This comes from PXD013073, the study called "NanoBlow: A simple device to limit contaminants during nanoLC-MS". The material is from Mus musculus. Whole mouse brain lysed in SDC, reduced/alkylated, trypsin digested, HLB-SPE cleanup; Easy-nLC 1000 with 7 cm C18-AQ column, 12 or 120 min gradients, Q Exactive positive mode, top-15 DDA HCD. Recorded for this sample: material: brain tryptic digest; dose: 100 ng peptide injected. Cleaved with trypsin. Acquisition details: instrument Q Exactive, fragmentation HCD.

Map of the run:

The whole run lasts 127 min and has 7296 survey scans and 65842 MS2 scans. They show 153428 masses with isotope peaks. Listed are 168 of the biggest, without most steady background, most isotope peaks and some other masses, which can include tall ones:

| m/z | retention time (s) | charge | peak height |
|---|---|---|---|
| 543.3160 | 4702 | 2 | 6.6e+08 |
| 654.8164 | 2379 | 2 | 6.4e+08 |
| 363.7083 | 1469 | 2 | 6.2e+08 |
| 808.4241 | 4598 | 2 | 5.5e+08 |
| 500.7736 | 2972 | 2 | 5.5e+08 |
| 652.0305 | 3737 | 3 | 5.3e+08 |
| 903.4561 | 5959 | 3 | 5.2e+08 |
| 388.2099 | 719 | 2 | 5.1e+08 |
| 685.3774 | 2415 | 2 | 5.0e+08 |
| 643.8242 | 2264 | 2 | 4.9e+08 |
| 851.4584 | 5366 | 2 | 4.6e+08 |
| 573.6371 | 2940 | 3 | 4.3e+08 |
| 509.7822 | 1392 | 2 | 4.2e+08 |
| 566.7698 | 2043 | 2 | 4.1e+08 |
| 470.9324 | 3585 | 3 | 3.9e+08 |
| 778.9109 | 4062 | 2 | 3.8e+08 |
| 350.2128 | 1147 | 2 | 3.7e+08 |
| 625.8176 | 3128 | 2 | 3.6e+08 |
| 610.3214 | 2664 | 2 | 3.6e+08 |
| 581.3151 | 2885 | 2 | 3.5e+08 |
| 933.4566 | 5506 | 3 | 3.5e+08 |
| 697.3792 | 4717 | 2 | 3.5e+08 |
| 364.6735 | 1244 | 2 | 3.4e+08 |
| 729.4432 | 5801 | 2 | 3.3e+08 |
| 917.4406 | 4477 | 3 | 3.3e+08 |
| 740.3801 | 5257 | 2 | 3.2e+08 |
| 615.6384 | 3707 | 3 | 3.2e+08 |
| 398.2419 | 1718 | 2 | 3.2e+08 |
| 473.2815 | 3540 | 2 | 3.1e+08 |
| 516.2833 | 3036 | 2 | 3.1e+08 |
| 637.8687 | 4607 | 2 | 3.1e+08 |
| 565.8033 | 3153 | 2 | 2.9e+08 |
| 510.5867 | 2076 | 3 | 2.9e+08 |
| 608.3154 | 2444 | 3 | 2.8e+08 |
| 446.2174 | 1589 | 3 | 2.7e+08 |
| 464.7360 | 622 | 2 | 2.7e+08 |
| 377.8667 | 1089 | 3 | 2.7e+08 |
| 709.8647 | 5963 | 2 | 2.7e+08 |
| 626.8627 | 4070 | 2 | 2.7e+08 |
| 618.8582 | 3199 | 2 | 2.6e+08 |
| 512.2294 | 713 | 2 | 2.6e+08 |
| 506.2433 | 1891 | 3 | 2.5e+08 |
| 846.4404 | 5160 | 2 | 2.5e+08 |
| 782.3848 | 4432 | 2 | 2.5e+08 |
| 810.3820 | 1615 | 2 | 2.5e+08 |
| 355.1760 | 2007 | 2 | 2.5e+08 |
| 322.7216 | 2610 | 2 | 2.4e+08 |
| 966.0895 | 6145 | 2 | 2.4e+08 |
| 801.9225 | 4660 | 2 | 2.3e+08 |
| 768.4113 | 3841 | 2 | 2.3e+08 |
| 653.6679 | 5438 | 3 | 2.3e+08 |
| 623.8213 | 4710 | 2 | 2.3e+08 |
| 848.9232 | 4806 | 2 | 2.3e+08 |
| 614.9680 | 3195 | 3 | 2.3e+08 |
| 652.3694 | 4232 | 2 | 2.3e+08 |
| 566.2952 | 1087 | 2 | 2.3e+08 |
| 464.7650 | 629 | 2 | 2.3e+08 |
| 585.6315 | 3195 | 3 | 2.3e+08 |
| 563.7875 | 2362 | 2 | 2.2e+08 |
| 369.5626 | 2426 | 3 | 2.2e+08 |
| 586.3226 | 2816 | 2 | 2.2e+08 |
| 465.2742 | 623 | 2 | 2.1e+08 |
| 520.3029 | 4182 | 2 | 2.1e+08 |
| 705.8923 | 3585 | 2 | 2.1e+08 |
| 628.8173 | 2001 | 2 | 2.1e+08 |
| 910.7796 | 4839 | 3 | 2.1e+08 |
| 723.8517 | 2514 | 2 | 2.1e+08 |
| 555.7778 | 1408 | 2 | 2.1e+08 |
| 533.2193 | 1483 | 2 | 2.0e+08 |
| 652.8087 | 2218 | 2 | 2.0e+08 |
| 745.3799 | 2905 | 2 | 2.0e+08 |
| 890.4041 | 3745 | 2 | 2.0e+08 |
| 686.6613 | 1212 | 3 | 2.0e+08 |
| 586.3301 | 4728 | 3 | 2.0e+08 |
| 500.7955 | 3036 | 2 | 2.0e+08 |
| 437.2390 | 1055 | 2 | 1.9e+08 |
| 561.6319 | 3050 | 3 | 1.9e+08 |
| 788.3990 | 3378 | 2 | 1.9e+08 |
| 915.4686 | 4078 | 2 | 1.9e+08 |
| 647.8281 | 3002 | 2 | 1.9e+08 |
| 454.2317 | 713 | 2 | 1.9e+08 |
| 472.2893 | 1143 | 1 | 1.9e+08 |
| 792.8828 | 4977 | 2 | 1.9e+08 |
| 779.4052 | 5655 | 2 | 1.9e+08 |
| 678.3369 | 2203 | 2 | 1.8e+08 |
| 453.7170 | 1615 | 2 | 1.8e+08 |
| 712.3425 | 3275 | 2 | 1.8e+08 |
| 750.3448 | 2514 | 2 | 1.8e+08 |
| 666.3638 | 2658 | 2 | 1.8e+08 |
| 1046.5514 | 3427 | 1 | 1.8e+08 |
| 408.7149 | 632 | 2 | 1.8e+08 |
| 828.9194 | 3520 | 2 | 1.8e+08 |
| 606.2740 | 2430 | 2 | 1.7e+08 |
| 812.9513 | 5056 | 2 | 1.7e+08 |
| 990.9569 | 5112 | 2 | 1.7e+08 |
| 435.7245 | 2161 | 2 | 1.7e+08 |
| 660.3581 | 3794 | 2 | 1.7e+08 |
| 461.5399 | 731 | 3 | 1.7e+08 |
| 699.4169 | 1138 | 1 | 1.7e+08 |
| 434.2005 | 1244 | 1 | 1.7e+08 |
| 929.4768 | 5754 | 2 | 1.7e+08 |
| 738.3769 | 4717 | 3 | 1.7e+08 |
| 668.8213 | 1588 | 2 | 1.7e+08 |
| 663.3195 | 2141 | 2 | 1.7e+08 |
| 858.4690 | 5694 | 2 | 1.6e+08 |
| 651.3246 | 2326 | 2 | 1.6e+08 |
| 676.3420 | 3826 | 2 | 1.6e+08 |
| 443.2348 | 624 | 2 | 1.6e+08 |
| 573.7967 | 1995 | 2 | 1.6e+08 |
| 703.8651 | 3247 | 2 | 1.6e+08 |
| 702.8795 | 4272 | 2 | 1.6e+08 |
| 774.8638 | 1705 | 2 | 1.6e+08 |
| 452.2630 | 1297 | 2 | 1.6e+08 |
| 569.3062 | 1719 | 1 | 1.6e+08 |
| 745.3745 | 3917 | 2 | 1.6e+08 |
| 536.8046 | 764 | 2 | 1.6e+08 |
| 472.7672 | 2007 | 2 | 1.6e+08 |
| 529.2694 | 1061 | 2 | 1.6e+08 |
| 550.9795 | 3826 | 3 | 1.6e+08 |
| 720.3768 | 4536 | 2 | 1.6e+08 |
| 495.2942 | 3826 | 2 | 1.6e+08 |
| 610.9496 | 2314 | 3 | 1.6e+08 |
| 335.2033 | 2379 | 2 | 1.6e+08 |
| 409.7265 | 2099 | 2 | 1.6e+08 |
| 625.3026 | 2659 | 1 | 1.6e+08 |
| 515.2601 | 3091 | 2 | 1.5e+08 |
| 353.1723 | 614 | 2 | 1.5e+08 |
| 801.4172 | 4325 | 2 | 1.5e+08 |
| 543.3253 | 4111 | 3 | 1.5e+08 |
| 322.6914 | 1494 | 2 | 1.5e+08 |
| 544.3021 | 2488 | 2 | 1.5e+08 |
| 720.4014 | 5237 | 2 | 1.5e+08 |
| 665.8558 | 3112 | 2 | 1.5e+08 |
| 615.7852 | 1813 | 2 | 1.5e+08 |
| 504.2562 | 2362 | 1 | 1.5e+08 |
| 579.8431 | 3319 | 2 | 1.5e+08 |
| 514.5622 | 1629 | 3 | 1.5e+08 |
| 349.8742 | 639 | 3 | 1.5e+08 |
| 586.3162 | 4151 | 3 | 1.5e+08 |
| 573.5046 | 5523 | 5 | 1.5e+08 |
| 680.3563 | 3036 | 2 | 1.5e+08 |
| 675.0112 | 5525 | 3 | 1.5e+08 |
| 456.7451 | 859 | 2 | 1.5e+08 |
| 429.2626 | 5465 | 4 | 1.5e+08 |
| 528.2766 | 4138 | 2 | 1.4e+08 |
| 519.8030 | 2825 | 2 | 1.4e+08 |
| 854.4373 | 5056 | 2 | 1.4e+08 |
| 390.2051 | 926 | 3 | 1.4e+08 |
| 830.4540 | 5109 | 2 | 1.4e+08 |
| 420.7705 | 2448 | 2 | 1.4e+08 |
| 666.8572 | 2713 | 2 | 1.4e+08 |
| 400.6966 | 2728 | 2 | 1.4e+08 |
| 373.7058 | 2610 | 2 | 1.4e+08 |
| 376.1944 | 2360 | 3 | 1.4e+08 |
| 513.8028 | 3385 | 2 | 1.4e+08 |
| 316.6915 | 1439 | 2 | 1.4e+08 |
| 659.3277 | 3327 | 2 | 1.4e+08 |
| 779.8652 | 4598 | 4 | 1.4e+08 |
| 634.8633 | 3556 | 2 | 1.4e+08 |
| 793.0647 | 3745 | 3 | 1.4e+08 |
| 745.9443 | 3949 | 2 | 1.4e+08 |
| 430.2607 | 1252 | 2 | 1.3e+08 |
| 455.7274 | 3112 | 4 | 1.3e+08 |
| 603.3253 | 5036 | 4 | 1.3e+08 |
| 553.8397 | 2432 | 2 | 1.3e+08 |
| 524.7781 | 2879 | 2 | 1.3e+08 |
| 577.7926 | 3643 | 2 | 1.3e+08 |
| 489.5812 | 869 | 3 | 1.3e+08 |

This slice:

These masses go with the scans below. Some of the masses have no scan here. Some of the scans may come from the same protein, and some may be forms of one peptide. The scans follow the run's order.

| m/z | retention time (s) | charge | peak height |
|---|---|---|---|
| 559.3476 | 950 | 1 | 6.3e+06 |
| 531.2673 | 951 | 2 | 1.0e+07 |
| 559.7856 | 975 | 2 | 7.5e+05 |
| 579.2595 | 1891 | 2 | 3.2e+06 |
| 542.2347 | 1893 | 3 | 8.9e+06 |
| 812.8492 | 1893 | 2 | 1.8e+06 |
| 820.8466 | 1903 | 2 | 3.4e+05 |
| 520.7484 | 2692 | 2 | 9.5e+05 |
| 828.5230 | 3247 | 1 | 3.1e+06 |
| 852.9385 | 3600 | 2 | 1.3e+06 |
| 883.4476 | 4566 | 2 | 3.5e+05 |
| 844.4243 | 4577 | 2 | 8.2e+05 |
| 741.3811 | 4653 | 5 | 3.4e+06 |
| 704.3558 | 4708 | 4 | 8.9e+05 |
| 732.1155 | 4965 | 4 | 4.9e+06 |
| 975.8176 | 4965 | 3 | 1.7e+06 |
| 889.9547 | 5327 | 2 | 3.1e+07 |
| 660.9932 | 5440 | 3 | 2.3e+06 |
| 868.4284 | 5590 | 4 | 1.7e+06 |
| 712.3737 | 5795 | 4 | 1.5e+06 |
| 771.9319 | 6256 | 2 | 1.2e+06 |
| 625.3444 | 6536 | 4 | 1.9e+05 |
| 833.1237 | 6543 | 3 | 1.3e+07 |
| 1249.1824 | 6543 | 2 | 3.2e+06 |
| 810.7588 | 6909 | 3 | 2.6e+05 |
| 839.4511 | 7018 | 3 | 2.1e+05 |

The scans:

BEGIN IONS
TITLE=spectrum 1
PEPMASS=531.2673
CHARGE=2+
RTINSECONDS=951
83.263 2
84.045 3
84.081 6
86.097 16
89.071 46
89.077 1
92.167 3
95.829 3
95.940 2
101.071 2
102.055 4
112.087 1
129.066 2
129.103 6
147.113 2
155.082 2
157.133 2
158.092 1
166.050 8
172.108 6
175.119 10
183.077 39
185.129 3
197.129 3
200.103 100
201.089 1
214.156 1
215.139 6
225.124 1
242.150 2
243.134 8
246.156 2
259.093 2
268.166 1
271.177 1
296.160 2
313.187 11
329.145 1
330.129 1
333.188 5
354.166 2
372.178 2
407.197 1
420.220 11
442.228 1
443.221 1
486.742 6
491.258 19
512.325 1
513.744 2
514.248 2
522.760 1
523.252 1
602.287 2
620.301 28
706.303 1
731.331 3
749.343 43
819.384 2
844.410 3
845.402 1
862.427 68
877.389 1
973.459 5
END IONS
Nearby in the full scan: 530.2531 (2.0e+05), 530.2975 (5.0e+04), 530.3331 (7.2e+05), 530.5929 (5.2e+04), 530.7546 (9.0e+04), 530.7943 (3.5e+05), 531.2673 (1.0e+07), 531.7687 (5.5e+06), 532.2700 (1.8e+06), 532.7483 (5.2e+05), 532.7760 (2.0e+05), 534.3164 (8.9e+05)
Peak identities:
175.119 → y1
246.156 → y2
333.188 → y3
420.220 → y4
491.258 → y5
620.301 → y6
749.343 → y7
862.427 → y8
200.103 → b2
313.187 → b3
442.228 → b4
158.092 → y1-NH3
602.287 → y6-H2O
731.331 → y7-H2O
844.410 → y8-H2O
845.402 → y8-NH3
973.459 → y9-NH3
486.742 → y9-H2O 2+
183.077 → b2-NH3
296.160 → b3-NH3
172.108 → a2
201.089 → EA internal
214.156 → QL-CO internal
215.139 → LE-CO internal
225.124 → LE-H2O internal
242.150 → QL internal
243.134 → LE internal
259.093 → EE internal
330.129 → EEA internal
354.166 → LEE-H2O internal
372.178 → LEE internal
84.045 → imm. E-H2O
86.097 → imm. L/I
101.071 → imm. Q
102.055 → imm. E
112.087 → imm. R-NH3
First choice: AQLEEASSAR 99%
Source protein: Alpha-internexin (Ina, P46660)

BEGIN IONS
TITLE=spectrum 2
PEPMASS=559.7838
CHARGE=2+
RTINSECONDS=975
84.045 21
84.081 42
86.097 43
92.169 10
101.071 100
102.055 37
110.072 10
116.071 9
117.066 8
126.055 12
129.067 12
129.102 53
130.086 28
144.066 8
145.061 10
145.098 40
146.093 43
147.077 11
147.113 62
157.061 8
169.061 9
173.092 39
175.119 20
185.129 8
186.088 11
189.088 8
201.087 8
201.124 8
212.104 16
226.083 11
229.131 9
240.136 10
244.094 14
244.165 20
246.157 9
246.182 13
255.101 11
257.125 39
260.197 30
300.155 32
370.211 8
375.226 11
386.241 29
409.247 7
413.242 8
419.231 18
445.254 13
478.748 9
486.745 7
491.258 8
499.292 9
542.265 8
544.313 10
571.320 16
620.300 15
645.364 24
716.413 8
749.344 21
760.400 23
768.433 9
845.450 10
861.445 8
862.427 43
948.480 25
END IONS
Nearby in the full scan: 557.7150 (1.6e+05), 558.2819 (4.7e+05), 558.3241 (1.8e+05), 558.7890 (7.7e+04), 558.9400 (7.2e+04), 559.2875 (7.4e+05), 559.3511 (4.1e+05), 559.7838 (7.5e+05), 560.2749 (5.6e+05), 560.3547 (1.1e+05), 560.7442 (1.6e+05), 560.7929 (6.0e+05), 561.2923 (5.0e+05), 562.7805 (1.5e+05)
Relative to scan 1, this peptide measures about 57.03 Da heavier. The peaks in common include scan 1's y1, y2, y5, y6, y7 and y8. Moved by the same mass: that scan's b3 to 370.211.
Peak identities:
175.119 → y1
246.157 → y2
491.258 → y5
620.300 → y6
749.344 → y7
862.427 → y8
129.067 → b1
257.125 → b2
370.211 → b3
486.745 → y9-H2O 2+
101.071 → a1
229.131 → a2
84.045 → imm. E-H2O
86.097 → imm. L/I
102.055 → imm. E
First choice: [Carbamidomethyl]-AQLEEASSAR 85%
Source protein: Alpha-internexin (Ina, P46660)

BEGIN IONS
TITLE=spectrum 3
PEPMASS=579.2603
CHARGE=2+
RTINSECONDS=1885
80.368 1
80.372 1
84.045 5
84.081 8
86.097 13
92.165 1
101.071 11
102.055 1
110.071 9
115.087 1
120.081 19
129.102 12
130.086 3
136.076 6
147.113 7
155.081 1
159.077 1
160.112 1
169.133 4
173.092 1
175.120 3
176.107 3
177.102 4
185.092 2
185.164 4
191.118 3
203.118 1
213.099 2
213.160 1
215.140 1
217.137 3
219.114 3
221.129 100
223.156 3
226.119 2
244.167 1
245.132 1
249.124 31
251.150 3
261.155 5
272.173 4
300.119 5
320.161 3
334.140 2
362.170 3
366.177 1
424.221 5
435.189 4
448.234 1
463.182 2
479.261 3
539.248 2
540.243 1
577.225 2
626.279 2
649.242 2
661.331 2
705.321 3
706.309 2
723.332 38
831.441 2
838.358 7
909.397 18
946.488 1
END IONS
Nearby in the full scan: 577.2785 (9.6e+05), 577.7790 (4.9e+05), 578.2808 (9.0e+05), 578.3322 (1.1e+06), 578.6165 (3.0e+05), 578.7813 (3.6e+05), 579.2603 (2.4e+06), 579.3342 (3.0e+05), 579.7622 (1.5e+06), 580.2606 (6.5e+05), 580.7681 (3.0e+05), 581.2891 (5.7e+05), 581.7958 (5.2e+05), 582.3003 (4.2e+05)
Peak identities:
147.113 → y1
261.155 → y2
424.221 → y3
539.248 → y4
626.279 → y5
723.332 → y6
362.170 → y6 2+
838.358 → y7
909.397 → y8
249.124 → b2
320.161 → b3
435.189 → b4
129.102 → y1-H2O
130.086 → y1-NH3
705.321 → y6-H2O
706.309 → y6-NH3
221.129 → a2
185.092 → PS internal
191.118 → FA-CO internal
219.114 → FA internal
300.119 → DPS internal
334.140 → FAD internal
463.182 → PSDY internal
577.225 → PSDYN internal
84.081 → imm. K-NH3
120.081 → imm. F
136.076 → imm. Y
First choice: TFADPSDYNK 99%
Source protein: Aconitate hydratase, mitochondrial (Aco2, Q99KI0)

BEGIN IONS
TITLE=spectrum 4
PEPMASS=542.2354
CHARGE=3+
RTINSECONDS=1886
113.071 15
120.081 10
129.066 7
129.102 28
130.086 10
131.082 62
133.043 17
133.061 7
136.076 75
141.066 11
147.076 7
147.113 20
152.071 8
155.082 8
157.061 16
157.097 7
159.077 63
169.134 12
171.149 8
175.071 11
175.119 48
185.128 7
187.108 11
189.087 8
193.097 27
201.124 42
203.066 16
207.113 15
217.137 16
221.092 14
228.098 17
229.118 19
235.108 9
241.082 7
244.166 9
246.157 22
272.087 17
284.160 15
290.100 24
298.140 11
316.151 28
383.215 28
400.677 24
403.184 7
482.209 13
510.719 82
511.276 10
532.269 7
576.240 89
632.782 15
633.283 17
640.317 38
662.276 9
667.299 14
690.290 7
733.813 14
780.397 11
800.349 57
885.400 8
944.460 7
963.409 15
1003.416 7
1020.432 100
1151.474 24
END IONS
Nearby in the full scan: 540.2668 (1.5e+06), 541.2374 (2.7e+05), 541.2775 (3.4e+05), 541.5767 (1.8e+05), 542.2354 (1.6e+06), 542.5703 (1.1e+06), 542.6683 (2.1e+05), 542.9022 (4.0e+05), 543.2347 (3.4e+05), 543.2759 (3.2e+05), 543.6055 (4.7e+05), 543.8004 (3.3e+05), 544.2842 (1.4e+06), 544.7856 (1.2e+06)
Peak identities:
175.119 → y1
246.157 → y2
383.215 → y3
511.276 → y4
640.317 → y5
800.349 → y6
400.677 → y6 2+
963.409 → y7
482.209 → y7 2+
1020.432 → y8
510.719 → y8 2+
1151.474 → y9
576.240 → y9 2+
632.782 → y10 2+
690.290 → y11 2+
733.813 → y12 2+
159.077 → b2
662.276 → b7
141.066 → b2-H2O
228.098 → b3-H2O
131.082 → a2
147.076 → SS-CO internal
157.061 → SS-H2O internal
175.071 → SS internal
193.097 → GY-CO internal
201.124 → DL-CO internal
203.066 → SD internal
221.092 → GY internal
229.118 → DL internal
272.087 → SSD-H2O internal
290.100 → SSD internal
298.140 → SDL-H2O internal
316.151 → SDL internal
403.184 → SSDL internal
133.043 → imm. C(cam)
136.076 → imm. Y
633.283 → y10 2+ isotope
First choice: ASSDLMGYC[Carbamidomethyl]EQHAR 99%
Source protein: Guanine nucleotide-binding protein G(I)/G(S)/G(O) subunit gamma-7 (Gng7, Q61016)

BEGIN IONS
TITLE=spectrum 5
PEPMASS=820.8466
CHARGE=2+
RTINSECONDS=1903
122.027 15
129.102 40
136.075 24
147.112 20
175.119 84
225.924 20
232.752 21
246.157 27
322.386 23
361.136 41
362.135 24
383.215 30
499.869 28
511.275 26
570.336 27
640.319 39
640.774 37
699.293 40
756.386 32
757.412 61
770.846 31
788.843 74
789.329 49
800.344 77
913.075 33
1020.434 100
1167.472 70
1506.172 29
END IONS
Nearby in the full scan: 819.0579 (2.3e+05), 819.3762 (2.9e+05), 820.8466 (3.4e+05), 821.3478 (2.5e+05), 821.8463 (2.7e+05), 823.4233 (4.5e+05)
Against scan 4, this peptide measures about 15.99 Da heavier. Shared peaks include that scan's y1, y2, y3, y4, y5, y6 and y8. Moved by the same mass: that scan's y9 to 1167.472.
Peak identities:
175.119 → y1
246.157 → y2
383.215 → y3
511.275 → y4
640.319 → y5
800.344 → y6
1020.434 → y8
1167.472 → y9
361.136 → b4
788.843 → parent-CH4SO 2+
136.075 → imm. Y
First choice: ASSDLM[Oxidation]GYC[Carbamidomethyl]EQHAR 99%
Source protein: Guanine nucleotide-binding protein G(I)/G(S)/G(O) subunit gamma-7 (Gng7, Q61016)

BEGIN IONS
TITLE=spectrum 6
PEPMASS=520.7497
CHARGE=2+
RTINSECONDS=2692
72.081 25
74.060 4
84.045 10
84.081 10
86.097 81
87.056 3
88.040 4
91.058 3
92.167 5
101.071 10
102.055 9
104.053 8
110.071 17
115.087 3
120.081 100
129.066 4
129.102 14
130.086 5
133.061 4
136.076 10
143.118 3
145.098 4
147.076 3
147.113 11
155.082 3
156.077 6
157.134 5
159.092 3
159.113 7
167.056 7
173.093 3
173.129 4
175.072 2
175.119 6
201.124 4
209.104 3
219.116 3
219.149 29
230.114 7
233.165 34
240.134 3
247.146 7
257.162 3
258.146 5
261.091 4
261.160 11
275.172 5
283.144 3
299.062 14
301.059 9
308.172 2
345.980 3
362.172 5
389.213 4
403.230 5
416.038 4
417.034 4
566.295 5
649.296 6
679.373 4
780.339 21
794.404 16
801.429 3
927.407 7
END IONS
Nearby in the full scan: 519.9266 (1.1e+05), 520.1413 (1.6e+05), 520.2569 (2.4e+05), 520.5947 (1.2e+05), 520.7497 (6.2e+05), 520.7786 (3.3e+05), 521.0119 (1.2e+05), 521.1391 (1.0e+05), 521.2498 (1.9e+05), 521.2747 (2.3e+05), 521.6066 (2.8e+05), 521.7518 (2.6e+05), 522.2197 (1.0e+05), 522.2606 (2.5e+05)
Peak identities:
147.113 → y1
275.172 → y2
389.213 → y3
649.296 → y5
780.339 → y6
927.407 → y7
261.160 → b2
129.102 → y1-H2O
130.086 → y1-NH3
257.162 → y2-H2O
258.146 → y2-NH3
233.165 → a2
261.091 → ME internal
84.045 → imm. E-H2O
84.081 → imm. K-NH3
86.097 → imm. L/I
87.056 → imm. N
101.071 → imm. Q
102.055 → imm. E
104.053 → imm. M
120.081 → imm. F
First choice: LFMEMNQK 99%
Source protein: Serine/threonine-protein phosphatase 2A 56 kDa regulatory subunit (Ppp2r5d, Q7TNL5)
Likely interfering peptide: FVDLYGAQK (2+, m/z 520.78): b2 247.146, b3 362.172, y4 403.230, y5 566.295, y7 794.404

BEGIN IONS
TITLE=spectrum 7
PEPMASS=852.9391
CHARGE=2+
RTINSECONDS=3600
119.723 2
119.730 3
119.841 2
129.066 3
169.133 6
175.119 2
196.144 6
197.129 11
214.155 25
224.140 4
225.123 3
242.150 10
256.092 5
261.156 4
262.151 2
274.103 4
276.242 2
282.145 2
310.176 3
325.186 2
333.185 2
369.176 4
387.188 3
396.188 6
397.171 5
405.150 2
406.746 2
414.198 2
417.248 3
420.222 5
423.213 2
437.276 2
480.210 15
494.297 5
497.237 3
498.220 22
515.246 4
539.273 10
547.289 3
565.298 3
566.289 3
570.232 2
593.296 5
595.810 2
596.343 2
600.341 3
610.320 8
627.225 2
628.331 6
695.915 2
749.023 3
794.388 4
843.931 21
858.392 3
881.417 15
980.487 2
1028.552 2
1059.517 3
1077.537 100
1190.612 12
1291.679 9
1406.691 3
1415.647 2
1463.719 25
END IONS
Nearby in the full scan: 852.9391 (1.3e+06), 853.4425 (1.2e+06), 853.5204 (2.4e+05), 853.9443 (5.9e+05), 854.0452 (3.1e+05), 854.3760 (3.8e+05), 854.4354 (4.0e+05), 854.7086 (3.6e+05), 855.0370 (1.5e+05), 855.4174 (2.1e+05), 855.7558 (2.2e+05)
Peak identities:
175.119 → y1
262.151 → y2
333.185 → y3
420.222 → y4
794.388 → y7
881.417 → y8
980.487 → y9
1077.537 → y10
539.273 → y10 2+
1190.612 → y11
595.810 → y11 2+
1291.679 → y12
1406.691 → y13
1463.719 → y14
242.150 → b2
414.198 → b4
515.246 → b5
628.331 → b6
1059.517 → y10-H2O
224.140 → b2-H2O
225.123 → b2-NH3
282.145 → b3-NH3
396.188 → b4-H2O
397.171 → b4-NH3
497.237 → b5-H2O
498.220 → b5-NH3
610.320 → b6-H2O
214.155 → a2
843.931 → parent-H2O 2+
169.133 → PV-CO internal
197.129 → PV internal
256.092 → GDT-H2O internal
274.103 → GDT internal
387.188 → IGDT internal
First choice: QIGDTLPVSC[Carbamidomethyl]TISASR 99%
Source protein: CD166 antigen (Alcam, Q61490)

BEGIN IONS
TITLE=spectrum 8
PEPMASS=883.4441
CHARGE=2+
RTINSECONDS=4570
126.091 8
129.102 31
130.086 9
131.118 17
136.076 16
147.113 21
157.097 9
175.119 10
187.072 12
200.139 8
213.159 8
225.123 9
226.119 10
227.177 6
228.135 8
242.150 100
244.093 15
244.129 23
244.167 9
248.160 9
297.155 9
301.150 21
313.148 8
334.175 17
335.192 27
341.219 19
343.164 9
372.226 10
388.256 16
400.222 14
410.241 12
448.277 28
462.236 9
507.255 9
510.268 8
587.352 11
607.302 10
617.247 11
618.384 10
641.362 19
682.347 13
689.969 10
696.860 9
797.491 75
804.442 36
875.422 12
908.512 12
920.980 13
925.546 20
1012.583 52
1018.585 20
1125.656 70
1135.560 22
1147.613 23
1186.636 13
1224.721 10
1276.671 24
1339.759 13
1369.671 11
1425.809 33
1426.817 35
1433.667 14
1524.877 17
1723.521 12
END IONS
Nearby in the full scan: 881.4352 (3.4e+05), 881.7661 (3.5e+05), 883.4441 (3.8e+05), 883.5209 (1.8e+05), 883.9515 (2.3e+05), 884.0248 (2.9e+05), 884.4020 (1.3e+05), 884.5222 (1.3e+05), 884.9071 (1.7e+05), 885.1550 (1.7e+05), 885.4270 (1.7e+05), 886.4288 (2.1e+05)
Peak identities:
147.113 → y1
248.160 → y2
335.192 → y3
448.277 → y4
618.384 → y6
804.442 → y8
1018.585 → y10
1147.613 → y11
1276.671 → y12
157.097 → b2
343.164 → b4
130.086 → y1-NH3
129.102 → a2
244.093 → GEG internal
First choice: VGEGFEETLGEAVISTK 50%; else VGEGFEETLGEAVLSTK 50%
Source protein: Alpha-internexin (Ina, P46660)
Likely interfering peptide: LQVSNVLSQPLAQAAVK (2+, m/z 883.52): b2 242.150, b3 341.219, y4 388.256, y6 587.352, b6 641.362, y8 797.491, y9 925.546, y10 1012.583, y11 1125.656, y14 1425.809, y15 1524.877

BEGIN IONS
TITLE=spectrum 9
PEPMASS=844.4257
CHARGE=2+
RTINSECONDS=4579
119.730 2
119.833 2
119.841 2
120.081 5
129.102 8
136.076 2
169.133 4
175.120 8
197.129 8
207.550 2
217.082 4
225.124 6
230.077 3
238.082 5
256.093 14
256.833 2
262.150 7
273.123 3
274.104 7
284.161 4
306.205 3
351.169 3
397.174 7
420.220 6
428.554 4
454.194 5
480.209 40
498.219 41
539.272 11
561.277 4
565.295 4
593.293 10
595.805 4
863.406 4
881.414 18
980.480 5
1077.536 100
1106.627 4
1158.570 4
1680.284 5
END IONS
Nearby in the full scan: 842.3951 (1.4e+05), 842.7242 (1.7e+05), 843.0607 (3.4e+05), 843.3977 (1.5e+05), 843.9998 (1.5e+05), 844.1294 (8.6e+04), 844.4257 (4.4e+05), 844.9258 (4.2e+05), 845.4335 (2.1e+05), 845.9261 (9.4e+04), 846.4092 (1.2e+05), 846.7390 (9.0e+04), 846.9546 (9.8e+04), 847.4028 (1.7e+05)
Against scan 7, this peptide measures about 17.03 Da lighter. Shared peaks include that scan's y1, y2, y4, y8, y9, y10, y10 2+ and y11 2+. Shifted by that mass: that scan's b2 to 225.124, b4 to 397.174, b5 to 498.219.
Peak identities:
175.120 → y1
262.150 → y2
420.220 → y4
881.414 → y8
980.480 → y9
1077.536 → y10
539.272 → y10 2+
595.805 → y11 2+
225.124 → b2
397.174 → b4
498.219 → b5
863.406 → y8-H2O
480.209 → b5-H2O
593.293 → b6-H2O
197.129 → a2
217.082 → DT internal
256.093 → GDT-H2O internal
274.104 → GDT internal
284.161 → PVS internal
First choice: [Gln->pyro-Glu]-QIGDTLPVSC[Carbamidomethyl]TISASR 99%
Source protein: CD166 antigen (Alcam, Q61490)

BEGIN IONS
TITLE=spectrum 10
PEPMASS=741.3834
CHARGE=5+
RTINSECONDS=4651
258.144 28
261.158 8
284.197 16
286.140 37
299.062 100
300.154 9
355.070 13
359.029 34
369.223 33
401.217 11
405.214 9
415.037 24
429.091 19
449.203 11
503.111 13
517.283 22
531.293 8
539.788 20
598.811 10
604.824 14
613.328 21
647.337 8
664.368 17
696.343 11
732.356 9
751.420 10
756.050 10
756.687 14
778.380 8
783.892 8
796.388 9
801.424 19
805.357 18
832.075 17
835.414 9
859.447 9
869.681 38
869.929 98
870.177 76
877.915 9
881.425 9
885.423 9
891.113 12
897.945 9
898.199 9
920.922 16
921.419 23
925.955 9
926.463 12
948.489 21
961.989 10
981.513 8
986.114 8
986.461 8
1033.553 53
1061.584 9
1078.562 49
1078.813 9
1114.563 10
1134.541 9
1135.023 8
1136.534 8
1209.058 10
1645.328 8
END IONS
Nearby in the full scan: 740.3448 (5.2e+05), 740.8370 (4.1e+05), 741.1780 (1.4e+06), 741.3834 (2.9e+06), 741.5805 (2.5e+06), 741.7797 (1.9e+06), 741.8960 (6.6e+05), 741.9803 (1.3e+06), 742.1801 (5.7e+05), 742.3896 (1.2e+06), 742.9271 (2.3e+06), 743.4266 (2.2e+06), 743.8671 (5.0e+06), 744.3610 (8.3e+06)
Peak identities:
664.368 → y6
801.424 → y7
401.217 → y7 2+
948.489 → y8
1061.584 → y9
531.293 → y9 2+
604.824 → y10 2+
925.955 → y16 2+
891.113 → y24 3+
613.328 → b11 2+
926.463 → b17 2+
832.075 → b23 3+
647.337 → y6-NH3
First choice: LISEQVSHHPPISAFHAEGLNNDFIFHGSIYPK as its M+1 isotope 85%
Source protein: Oxysterol-binding protein-related protein 1 (Osbpl1a, Q91XL9)

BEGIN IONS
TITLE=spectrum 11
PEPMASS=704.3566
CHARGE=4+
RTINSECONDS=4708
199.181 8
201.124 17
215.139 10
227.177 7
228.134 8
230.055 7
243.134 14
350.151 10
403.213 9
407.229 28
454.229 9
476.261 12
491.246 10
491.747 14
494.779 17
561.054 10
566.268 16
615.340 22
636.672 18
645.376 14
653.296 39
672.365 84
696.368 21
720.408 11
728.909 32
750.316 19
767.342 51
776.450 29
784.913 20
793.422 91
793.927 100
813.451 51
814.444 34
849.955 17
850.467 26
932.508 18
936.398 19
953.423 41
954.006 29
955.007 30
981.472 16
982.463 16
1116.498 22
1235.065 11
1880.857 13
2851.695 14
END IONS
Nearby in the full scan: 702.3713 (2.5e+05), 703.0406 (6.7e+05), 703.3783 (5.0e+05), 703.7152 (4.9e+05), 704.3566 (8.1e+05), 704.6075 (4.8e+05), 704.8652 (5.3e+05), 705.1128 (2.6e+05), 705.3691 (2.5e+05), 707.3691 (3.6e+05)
Peak identities:
403.213 → y3
566.268 → y4
653.296 → y5
767.342 → y6
953.423 → y7
1116.498 → y8
776.450 → b7
615.340 → b11 2+
672.365 → b12 2+
728.909 → b13 2+
793.422 → b14 2+
849.955 → b15 2+
750.316 → y6-NH3
936.398 → y7-NH3
784.913 → b14-NH3 2+
199.181 → II-CO internal
215.139 → LE-CO internal
227.177 → II internal
228.134 → NL internal
243.134 → LE internal
350.151 → YW internal
454.229 → PNLE internal
793.927 → b14 2+ isotope
First choice: RGIIQHAPNLENIELYWNSYNNR 99%
Source protein: Protein NDRG2 (Ndrg2, Q9QYG0)

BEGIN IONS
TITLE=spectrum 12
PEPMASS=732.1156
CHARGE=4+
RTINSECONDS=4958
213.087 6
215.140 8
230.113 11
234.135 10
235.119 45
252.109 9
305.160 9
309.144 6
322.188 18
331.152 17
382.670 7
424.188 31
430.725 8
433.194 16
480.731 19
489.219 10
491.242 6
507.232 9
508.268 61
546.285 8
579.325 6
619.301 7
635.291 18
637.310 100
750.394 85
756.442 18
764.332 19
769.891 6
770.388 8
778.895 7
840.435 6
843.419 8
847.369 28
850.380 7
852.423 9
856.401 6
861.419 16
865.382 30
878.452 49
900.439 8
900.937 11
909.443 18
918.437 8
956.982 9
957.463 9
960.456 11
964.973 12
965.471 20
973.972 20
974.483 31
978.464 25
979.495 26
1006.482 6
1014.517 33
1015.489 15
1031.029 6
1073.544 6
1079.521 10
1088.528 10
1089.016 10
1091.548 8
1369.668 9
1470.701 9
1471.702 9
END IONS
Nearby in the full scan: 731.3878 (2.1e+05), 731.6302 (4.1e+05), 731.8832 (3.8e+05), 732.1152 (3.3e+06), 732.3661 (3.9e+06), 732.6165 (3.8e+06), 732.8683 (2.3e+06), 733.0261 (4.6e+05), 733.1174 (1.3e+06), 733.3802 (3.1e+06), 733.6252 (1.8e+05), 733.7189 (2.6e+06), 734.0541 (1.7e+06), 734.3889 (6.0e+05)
Peak identities:
322.188 → y2
508.268 → y3
637.310 → y4
750.394 → y5
878.452 → y6
979.495 → y7
1470.701 → y11
974.483 → y15 2+
1031.029 → y16 2+
235.119 → b2
507.232 → b5
635.291 → b6
764.332 → b7
382.670 → b7 2+
865.382 → b8
433.194 → b8 2+
978.464 → b9
1091.548 → b10
778.895 → b14 2+
852.423 → b15 2+
909.443 → b16 2+
973.972 → b17 2+
1088.528 → b19 2+
305.160 → y2-NH3
491.242 → y3-NH3
619.301 → y4-H2O
430.725 → y6-H2O 2+
331.152 → b3-H2O
489.219 → b5-H2O
309.144 → b6-H2O 2+
847.369 → b8-H2O
424.188 → b8-H2O 2+
960.456 → b9-H2O
480.731 → b9-H2O 2+
1073.544 → b10-H2O
769.891 → b14-H2O 2+
770.388 → b14-NH3 2+
843.419 → b15-H2O 2+
900.439 → b16-H2O 2+
900.937 → b16-NH3 2+
964.973 → b17-H2O 2+
1015.489 → b18-H2O 2+
1079.521 → b19-H2O 2+
215.140 → TI internal
230.113 → TQ internal
252.109 → NH internal
965.471 → b17-H2O 2+ isotope
1471.702 → y11 isotope
First choice: HPNGTQETILLNHTFNETQIEWFR 99%
Source protein: Aconitate hydratase, mitochondrial (Aco2, Q99KI0)

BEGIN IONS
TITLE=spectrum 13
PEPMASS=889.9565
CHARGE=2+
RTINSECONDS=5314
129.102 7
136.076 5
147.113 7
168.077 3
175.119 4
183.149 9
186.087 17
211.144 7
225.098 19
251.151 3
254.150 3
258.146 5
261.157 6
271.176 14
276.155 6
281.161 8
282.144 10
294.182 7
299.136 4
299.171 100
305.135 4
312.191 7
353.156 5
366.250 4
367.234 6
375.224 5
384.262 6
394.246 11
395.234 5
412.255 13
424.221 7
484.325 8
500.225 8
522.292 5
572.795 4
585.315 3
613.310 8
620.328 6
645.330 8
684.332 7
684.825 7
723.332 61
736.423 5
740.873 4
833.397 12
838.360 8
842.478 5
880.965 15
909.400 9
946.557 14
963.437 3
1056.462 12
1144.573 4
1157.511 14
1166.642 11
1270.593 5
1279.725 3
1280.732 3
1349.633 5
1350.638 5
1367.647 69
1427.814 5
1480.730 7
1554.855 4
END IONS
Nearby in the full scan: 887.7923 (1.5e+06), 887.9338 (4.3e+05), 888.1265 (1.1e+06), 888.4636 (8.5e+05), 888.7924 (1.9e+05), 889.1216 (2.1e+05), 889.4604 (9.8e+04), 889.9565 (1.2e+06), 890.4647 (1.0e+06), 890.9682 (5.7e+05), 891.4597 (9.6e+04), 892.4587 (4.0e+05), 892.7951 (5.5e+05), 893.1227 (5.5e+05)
Against scan 3, the neutral mass is about 621.39 Da heavier. Shared peaks include scan 3's y1, y2, y3, y6, y7 and y8.
Peak identities:
147.113 → y1
261.157 → y2
424.221 → y3
723.332 → y6
838.360 → y7
909.400 → y8
1056.462 → y9
1157.511 → y10
1270.593 → y11
1367.647 → y12
684.332 → y12 2+
1480.730 → y13
740.873 → y13 2+
186.087 → b2
299.171 → b3
412.255 → b4
129.102 → y1-H2O
1349.633 → y12-H2O
1350.638 → y12-NH3
168.077 → b2-H2O
281.161 → b3-H2O
282.144 → b3-NH3
394.246 → b4-H2O
395.234 → b4-NH3
271.176 → a3
384.262 → a4
183.149 → LP-CO internal
211.144 → LP internal
294.182 → PLT-H2O internal
312.191 → PLT internal
645.330 → PLTFAD internal
136.076 → imm. Y
First choice: QGLLPLTFADPSDYNK 99%
Source protein: Aconitate hydratase, mitochondrial (Aco2, Q99KI0)

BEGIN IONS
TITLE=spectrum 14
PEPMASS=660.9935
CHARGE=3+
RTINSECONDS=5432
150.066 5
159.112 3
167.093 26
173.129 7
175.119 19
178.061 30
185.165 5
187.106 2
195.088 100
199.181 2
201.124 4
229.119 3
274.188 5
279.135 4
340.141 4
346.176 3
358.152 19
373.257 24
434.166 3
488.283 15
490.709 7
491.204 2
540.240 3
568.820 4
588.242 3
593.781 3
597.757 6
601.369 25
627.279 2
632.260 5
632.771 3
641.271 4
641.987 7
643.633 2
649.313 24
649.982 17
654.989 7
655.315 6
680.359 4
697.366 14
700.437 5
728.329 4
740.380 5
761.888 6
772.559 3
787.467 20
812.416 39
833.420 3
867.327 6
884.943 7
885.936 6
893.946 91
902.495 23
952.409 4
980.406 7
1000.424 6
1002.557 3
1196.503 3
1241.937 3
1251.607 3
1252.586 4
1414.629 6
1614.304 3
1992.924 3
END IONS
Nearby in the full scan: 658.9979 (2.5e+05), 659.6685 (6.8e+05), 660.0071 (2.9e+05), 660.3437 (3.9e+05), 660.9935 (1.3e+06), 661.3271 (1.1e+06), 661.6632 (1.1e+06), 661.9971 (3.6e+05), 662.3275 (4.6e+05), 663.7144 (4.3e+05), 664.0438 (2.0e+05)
Peak identities: -
First choice: unassigned

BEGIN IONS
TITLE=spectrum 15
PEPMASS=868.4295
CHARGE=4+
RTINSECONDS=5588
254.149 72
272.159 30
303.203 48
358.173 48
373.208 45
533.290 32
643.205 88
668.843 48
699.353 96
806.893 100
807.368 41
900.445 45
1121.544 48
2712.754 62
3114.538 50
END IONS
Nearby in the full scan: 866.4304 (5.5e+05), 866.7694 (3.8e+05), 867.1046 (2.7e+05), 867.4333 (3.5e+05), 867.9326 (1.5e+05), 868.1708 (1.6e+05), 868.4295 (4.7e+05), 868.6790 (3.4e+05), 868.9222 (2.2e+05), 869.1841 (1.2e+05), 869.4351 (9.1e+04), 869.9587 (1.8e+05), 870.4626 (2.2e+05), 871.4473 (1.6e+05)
Peak identities:
303.203 → y3
699.353 → y12 2+
806.893 → y14 2+
272.159 → b3
373.208 → b4
668.843 → b12 2+
254.149 → b3-H2O
First choice: GTITLELLDHNEAYTWTNPTC[Carbamidomethyl]C[Carbamidomethyl]VHNIIVGK as its M+1 isotope 50%; else GTITLELLDHNEAYTWTN[Deamidated]PTC[Carbamidomethyl]C[Carbamidomethyl]VHNIIVGK 10%
Source protein: Oxysterol-binding protein-related protein 1 (Osbpl1a, Q91XL9), if the peptide is right

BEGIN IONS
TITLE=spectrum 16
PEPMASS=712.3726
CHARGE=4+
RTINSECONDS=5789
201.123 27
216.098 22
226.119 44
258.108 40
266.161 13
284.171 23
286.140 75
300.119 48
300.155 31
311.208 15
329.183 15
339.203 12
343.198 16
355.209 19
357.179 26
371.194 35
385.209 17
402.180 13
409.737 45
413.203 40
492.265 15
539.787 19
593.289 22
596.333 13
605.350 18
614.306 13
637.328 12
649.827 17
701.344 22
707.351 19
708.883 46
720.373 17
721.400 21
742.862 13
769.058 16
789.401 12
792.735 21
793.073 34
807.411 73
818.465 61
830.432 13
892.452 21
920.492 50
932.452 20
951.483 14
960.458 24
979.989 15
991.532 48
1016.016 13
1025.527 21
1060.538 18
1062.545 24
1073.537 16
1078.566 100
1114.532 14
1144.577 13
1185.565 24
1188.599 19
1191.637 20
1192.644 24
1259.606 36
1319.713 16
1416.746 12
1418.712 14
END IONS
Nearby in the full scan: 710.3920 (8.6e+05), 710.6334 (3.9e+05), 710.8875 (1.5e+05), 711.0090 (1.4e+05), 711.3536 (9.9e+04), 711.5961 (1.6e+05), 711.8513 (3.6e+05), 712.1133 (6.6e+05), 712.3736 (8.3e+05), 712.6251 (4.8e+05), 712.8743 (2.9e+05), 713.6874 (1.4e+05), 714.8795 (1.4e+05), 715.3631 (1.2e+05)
Peak identities:
284.171 → y2
355.209 → y3
492.265 → y4
605.350 → y5
720.373 → y6
807.411 → y7
920.492 → y8
991.532 → y9
1078.566 → y10
539.787 → y10 2+
1191.637 → y11
596.333 → y11 2+
1319.713 → y13
1416.746 → y14
708.883 → y14 2+
793.073 → y24 3+
286.140 → b3
357.179 → b4
266.161 → y2-H2O
789.401 → y7-H2O
1060.538 → y10-H2O
1025.527 → y20-NH3 2+
1144.577 → y23-H2O 2+
1185.565 → b13-NH3
593.289 → b13-NH3 2+
329.183 → a4
201.123 → LS internal
226.119 → PGA internal
258.108 → ADA internal
300.155 → DAL internal
339.203 → LPGA internal
343.198 → ALSA internal
371.194 → ADAL internal
1192.644 → y11 isotope
First choice: VADALAN[Ammonia-loss]AAGHLDDLPGALSALSDLHAHK 45%
Source protein: Alpha globin 1 (Hba-a1, Q91VB8), if the peptide is right

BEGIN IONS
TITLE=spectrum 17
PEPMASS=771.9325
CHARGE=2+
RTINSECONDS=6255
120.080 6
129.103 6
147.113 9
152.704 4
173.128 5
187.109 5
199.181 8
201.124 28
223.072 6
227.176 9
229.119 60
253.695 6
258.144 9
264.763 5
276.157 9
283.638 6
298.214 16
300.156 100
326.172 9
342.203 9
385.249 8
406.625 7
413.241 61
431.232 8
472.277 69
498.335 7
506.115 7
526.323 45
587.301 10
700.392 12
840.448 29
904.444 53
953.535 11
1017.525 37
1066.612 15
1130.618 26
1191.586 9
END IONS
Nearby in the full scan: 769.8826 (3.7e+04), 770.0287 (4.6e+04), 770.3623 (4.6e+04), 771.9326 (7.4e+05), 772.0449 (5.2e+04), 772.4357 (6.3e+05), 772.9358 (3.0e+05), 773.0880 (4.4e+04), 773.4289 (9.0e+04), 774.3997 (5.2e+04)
Peak identities:
147.113 → y1
276.157 → y2
472.277 → y4
587.301 → y5
700.392 → y6
904.444 → y8
1017.525 → y9
1130.618 → y10
229.119 → b2
300.156 → b3
413.241 → b4
526.323 → b5
129.103 → y1-H2O
258.144 → y2-H2O
840.448 → y8-CH4SO
953.535 → y9-CH4SO
1066.612 → y10-CH4SO
201.124 → a2
199.181 → IL-CO internal
227.176 → IL internal
298.214 → LAI internal
326.172 → LDP internal
431.232 → LLGM[Oxidation] internal
First choice: DLAILLGM[Oxidation]LDPVEK 99%
Source protein: Peroxiredoxin-6 (Prdx6, O08709)

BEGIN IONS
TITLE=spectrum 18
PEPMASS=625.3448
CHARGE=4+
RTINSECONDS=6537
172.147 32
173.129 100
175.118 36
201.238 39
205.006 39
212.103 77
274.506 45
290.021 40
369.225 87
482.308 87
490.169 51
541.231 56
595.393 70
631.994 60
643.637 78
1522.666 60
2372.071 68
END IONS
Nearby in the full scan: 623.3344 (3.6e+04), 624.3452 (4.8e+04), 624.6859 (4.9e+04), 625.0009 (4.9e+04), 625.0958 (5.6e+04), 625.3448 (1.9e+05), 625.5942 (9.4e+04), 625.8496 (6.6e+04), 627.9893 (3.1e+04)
Peak identities:
175.118 → y1
369.225 → y3
482.308 → y4
595.393 → y5
First choice: FSTGGLSISGLNPLPNPSYLLPPR as its M+1 isotope 50%; else FSTGGLSISGLN[Deamidated]PLPNPSYLLPPR 5%
Source protein: Alpha-internexin (Ina, P46660), if the peptide is right

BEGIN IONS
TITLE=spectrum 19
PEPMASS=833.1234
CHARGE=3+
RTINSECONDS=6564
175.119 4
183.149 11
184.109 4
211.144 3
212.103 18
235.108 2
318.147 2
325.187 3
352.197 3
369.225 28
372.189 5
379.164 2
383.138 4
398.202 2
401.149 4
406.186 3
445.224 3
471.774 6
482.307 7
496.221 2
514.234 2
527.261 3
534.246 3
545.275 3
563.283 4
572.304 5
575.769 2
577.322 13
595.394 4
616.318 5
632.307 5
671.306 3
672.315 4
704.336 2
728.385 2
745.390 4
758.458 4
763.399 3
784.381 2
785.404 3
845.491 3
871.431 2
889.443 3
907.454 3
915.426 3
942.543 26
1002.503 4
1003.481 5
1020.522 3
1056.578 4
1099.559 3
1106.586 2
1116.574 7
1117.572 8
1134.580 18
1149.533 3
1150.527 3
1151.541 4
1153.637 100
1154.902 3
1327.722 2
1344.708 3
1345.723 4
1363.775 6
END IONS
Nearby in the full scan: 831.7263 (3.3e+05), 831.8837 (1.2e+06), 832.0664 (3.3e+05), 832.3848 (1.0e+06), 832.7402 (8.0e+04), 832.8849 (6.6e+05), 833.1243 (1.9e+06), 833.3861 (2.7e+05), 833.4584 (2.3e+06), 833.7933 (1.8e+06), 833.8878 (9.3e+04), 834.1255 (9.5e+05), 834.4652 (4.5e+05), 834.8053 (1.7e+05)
Peak identities:
175.119 → y1
369.225 → y3
482.307 → y4
595.394 → y5
758.458 → y6
845.491 → y7
942.543 → y8
471.774 → y8 2+
1056.578 → y9
1153.637 → y10
577.322 → y10 2+
1363.775 → y12
235.108 → b2
563.283 → b6
763.399 → b8
907.454 → b10
1134.580 → b12
1344.708 → b14
352.197 → y3-NH3
318.147 → b3-H2O
545.275 → b6-H2O
632.307 → b7-H2O
745.390 → b8-H2O
889.443 → b10-H2O
1116.574 → b12-H2O
1106.586 → a12
183.149 → PL-CO internal
184.109 → NP-CO internal
211.144 → PL internal
212.103 → NP internal
325.187 → LNP internal
372.189 → SGLN internal
1117.572 → b12-H2O isotope
First choice: FSTGGLSISGLNPLPNPSYLLPPR 99%
Source protein: Alpha-internexin (Ina, P46660)

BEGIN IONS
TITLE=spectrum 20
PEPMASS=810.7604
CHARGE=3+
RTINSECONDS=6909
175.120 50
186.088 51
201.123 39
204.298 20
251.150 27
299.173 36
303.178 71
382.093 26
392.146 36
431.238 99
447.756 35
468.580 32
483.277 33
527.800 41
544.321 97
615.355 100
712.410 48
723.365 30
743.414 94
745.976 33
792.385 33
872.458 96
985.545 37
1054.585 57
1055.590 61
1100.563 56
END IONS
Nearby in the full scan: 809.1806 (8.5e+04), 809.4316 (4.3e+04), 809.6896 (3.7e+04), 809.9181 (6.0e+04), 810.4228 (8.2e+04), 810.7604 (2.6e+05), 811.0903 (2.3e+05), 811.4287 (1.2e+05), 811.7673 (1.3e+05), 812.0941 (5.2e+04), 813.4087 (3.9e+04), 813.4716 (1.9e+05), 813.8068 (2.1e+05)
Peak identities:
175.120 → y1
303.178 → y2
431.238 → y3
544.321 → y4
615.355 → y5
743.414 → y6
872.458 → y7
985.545 → y8
1100.563 → y9
712.410 → b7
1054.585 → b11
527.800 → b11 2+
723.365 → b14 2+
447.756 → b9-H2O 2+
483.277 → b10-H2O 2+
201.123 → IS internal
392.146 → FED internal
1055.590 → b11 isotope
First choice: KAEALAQISAAFEDLEQALQQR 99%
Source protein: Tripartite motif-containing protein 3 (Trim3, Q9R1R2)

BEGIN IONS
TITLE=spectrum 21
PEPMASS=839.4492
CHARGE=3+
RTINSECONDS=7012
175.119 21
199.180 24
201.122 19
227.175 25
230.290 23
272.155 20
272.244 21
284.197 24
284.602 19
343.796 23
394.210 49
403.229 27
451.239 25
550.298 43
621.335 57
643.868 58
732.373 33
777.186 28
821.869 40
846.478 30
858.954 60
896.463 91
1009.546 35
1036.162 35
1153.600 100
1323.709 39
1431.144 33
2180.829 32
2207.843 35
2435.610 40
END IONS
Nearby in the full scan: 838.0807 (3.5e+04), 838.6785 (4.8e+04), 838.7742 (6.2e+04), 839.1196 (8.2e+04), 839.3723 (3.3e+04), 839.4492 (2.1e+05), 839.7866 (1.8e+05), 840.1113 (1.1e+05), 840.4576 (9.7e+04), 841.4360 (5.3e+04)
Peak identities:
175.119 → y1
403.229 → y3
550.298 → y4
621.335 → y5
896.463 → y7
1009.546 → y8
1153.600 → y10
1323.709 → y12
858.954 → y16 2+
284.197 → b3
732.373 → y6-NH3
199.180 → LL-CO internal
201.122 → SL internal
227.175 → LL internal
394.210 → PPAQ internal
First choice: GLLTGEQTPPAQGLGSLFQAFVER 90%
Source protein: Secernin-2 (Scrn2, Q8VCA8)

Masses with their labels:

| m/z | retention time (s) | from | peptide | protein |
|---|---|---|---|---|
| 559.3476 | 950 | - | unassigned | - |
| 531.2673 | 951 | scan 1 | AQLEEASSAR | Ina |
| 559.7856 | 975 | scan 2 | [Carbamidomethyl]-AQLEEASSAR | Ina |
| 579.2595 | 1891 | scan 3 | TFADPSDYNK | Aco2 |
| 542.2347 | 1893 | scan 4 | ASSDLMGYC[Carbamidomethyl]EQHAR | Gng7 |
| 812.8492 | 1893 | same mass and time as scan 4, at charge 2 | ASSDLMGYC[Carbamidomethyl]EQHAR | Gng7 |
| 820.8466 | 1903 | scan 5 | ASSDLM[Oxidation]GYC[Carbamidomethyl]EQHAR | Gng7 |
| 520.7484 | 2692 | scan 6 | LFMEMNQK | Ppp2r5d |
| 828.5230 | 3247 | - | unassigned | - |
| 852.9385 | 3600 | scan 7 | QIGDTLPVSC[Carbamidomethyl]TISASR | Alcam |
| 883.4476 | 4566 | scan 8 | VGEGFEETLGEAVISTK (I or L uncertain) | Ina |
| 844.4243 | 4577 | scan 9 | [Gln->pyro-Glu]-QIGDTLPVSC[Carbamidomethyl]TISASR | Alcam |
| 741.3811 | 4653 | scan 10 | LISEQVSHHPPISAFHAEGLNNDFIFHGSIYPK as its M+1 isotope | Osbpl1a |
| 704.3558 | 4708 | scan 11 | RGIIQHAPNLENIELYWNSYNNR | Ndrg2 |
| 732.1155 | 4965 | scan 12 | HPNGTQETILLNHTFNETQIEWFR | Aco2 |
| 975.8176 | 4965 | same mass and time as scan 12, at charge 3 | HPNGTQETILLNHTFNETQIEWFR | Aco2 |
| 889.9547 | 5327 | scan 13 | QGLLPLTFADPSDYNK | Aco2 |
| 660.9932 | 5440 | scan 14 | unassigned | - |
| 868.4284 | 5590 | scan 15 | GTITLELLDHNEAYTWTNPTC[Carbamidomethyl]C[Carbamidomethyl]VHNIIVGK as its M+1 isotope (only a guess) | Osbpl1a, if the peptide is right |
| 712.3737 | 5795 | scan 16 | VADALAN[Ammonia-loss]AAGHLDDLPGALSALSDLHAHK (only a guess) | Hba-a1, if the peptide is right |
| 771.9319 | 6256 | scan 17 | DLAILLGM[Oxidation]LDPVEK | Prdx6 |
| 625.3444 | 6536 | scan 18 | FSTGGLSISGLNPLPNPSYLLPPR as its M+1 isotope (uncertain) | Ina, if the peptide is right |
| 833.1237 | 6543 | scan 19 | FSTGGLSISGLNPLPNPSYLLPPR | Ina |
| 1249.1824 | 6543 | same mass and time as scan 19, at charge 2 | FSTGGLSISGLNPLPNPSYLLPPR | Ina |
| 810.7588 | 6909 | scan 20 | KAEALAQISAAFEDLEQALQQR | Trim3 |
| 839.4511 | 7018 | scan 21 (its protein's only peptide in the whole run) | GLLTGEQTPPAQGLGSLFQAFVER | Scrn2 (rests on one peptide) |

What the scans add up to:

- Scans 1, 2, 8 and 19: 3 peptides of Alpha-internexin (Ina, P46660). These scans cover residues 152-161, 407-430 and 468-484 of its 501 residues. Scan 18 may belong here too.
- Scans 3, 12 and 13: 3 peptides of Aconitate hydratase, mitochondrial (Aco2, Q99KI0). These scans cover residues 702-717 and 744-767 of its 780 residues.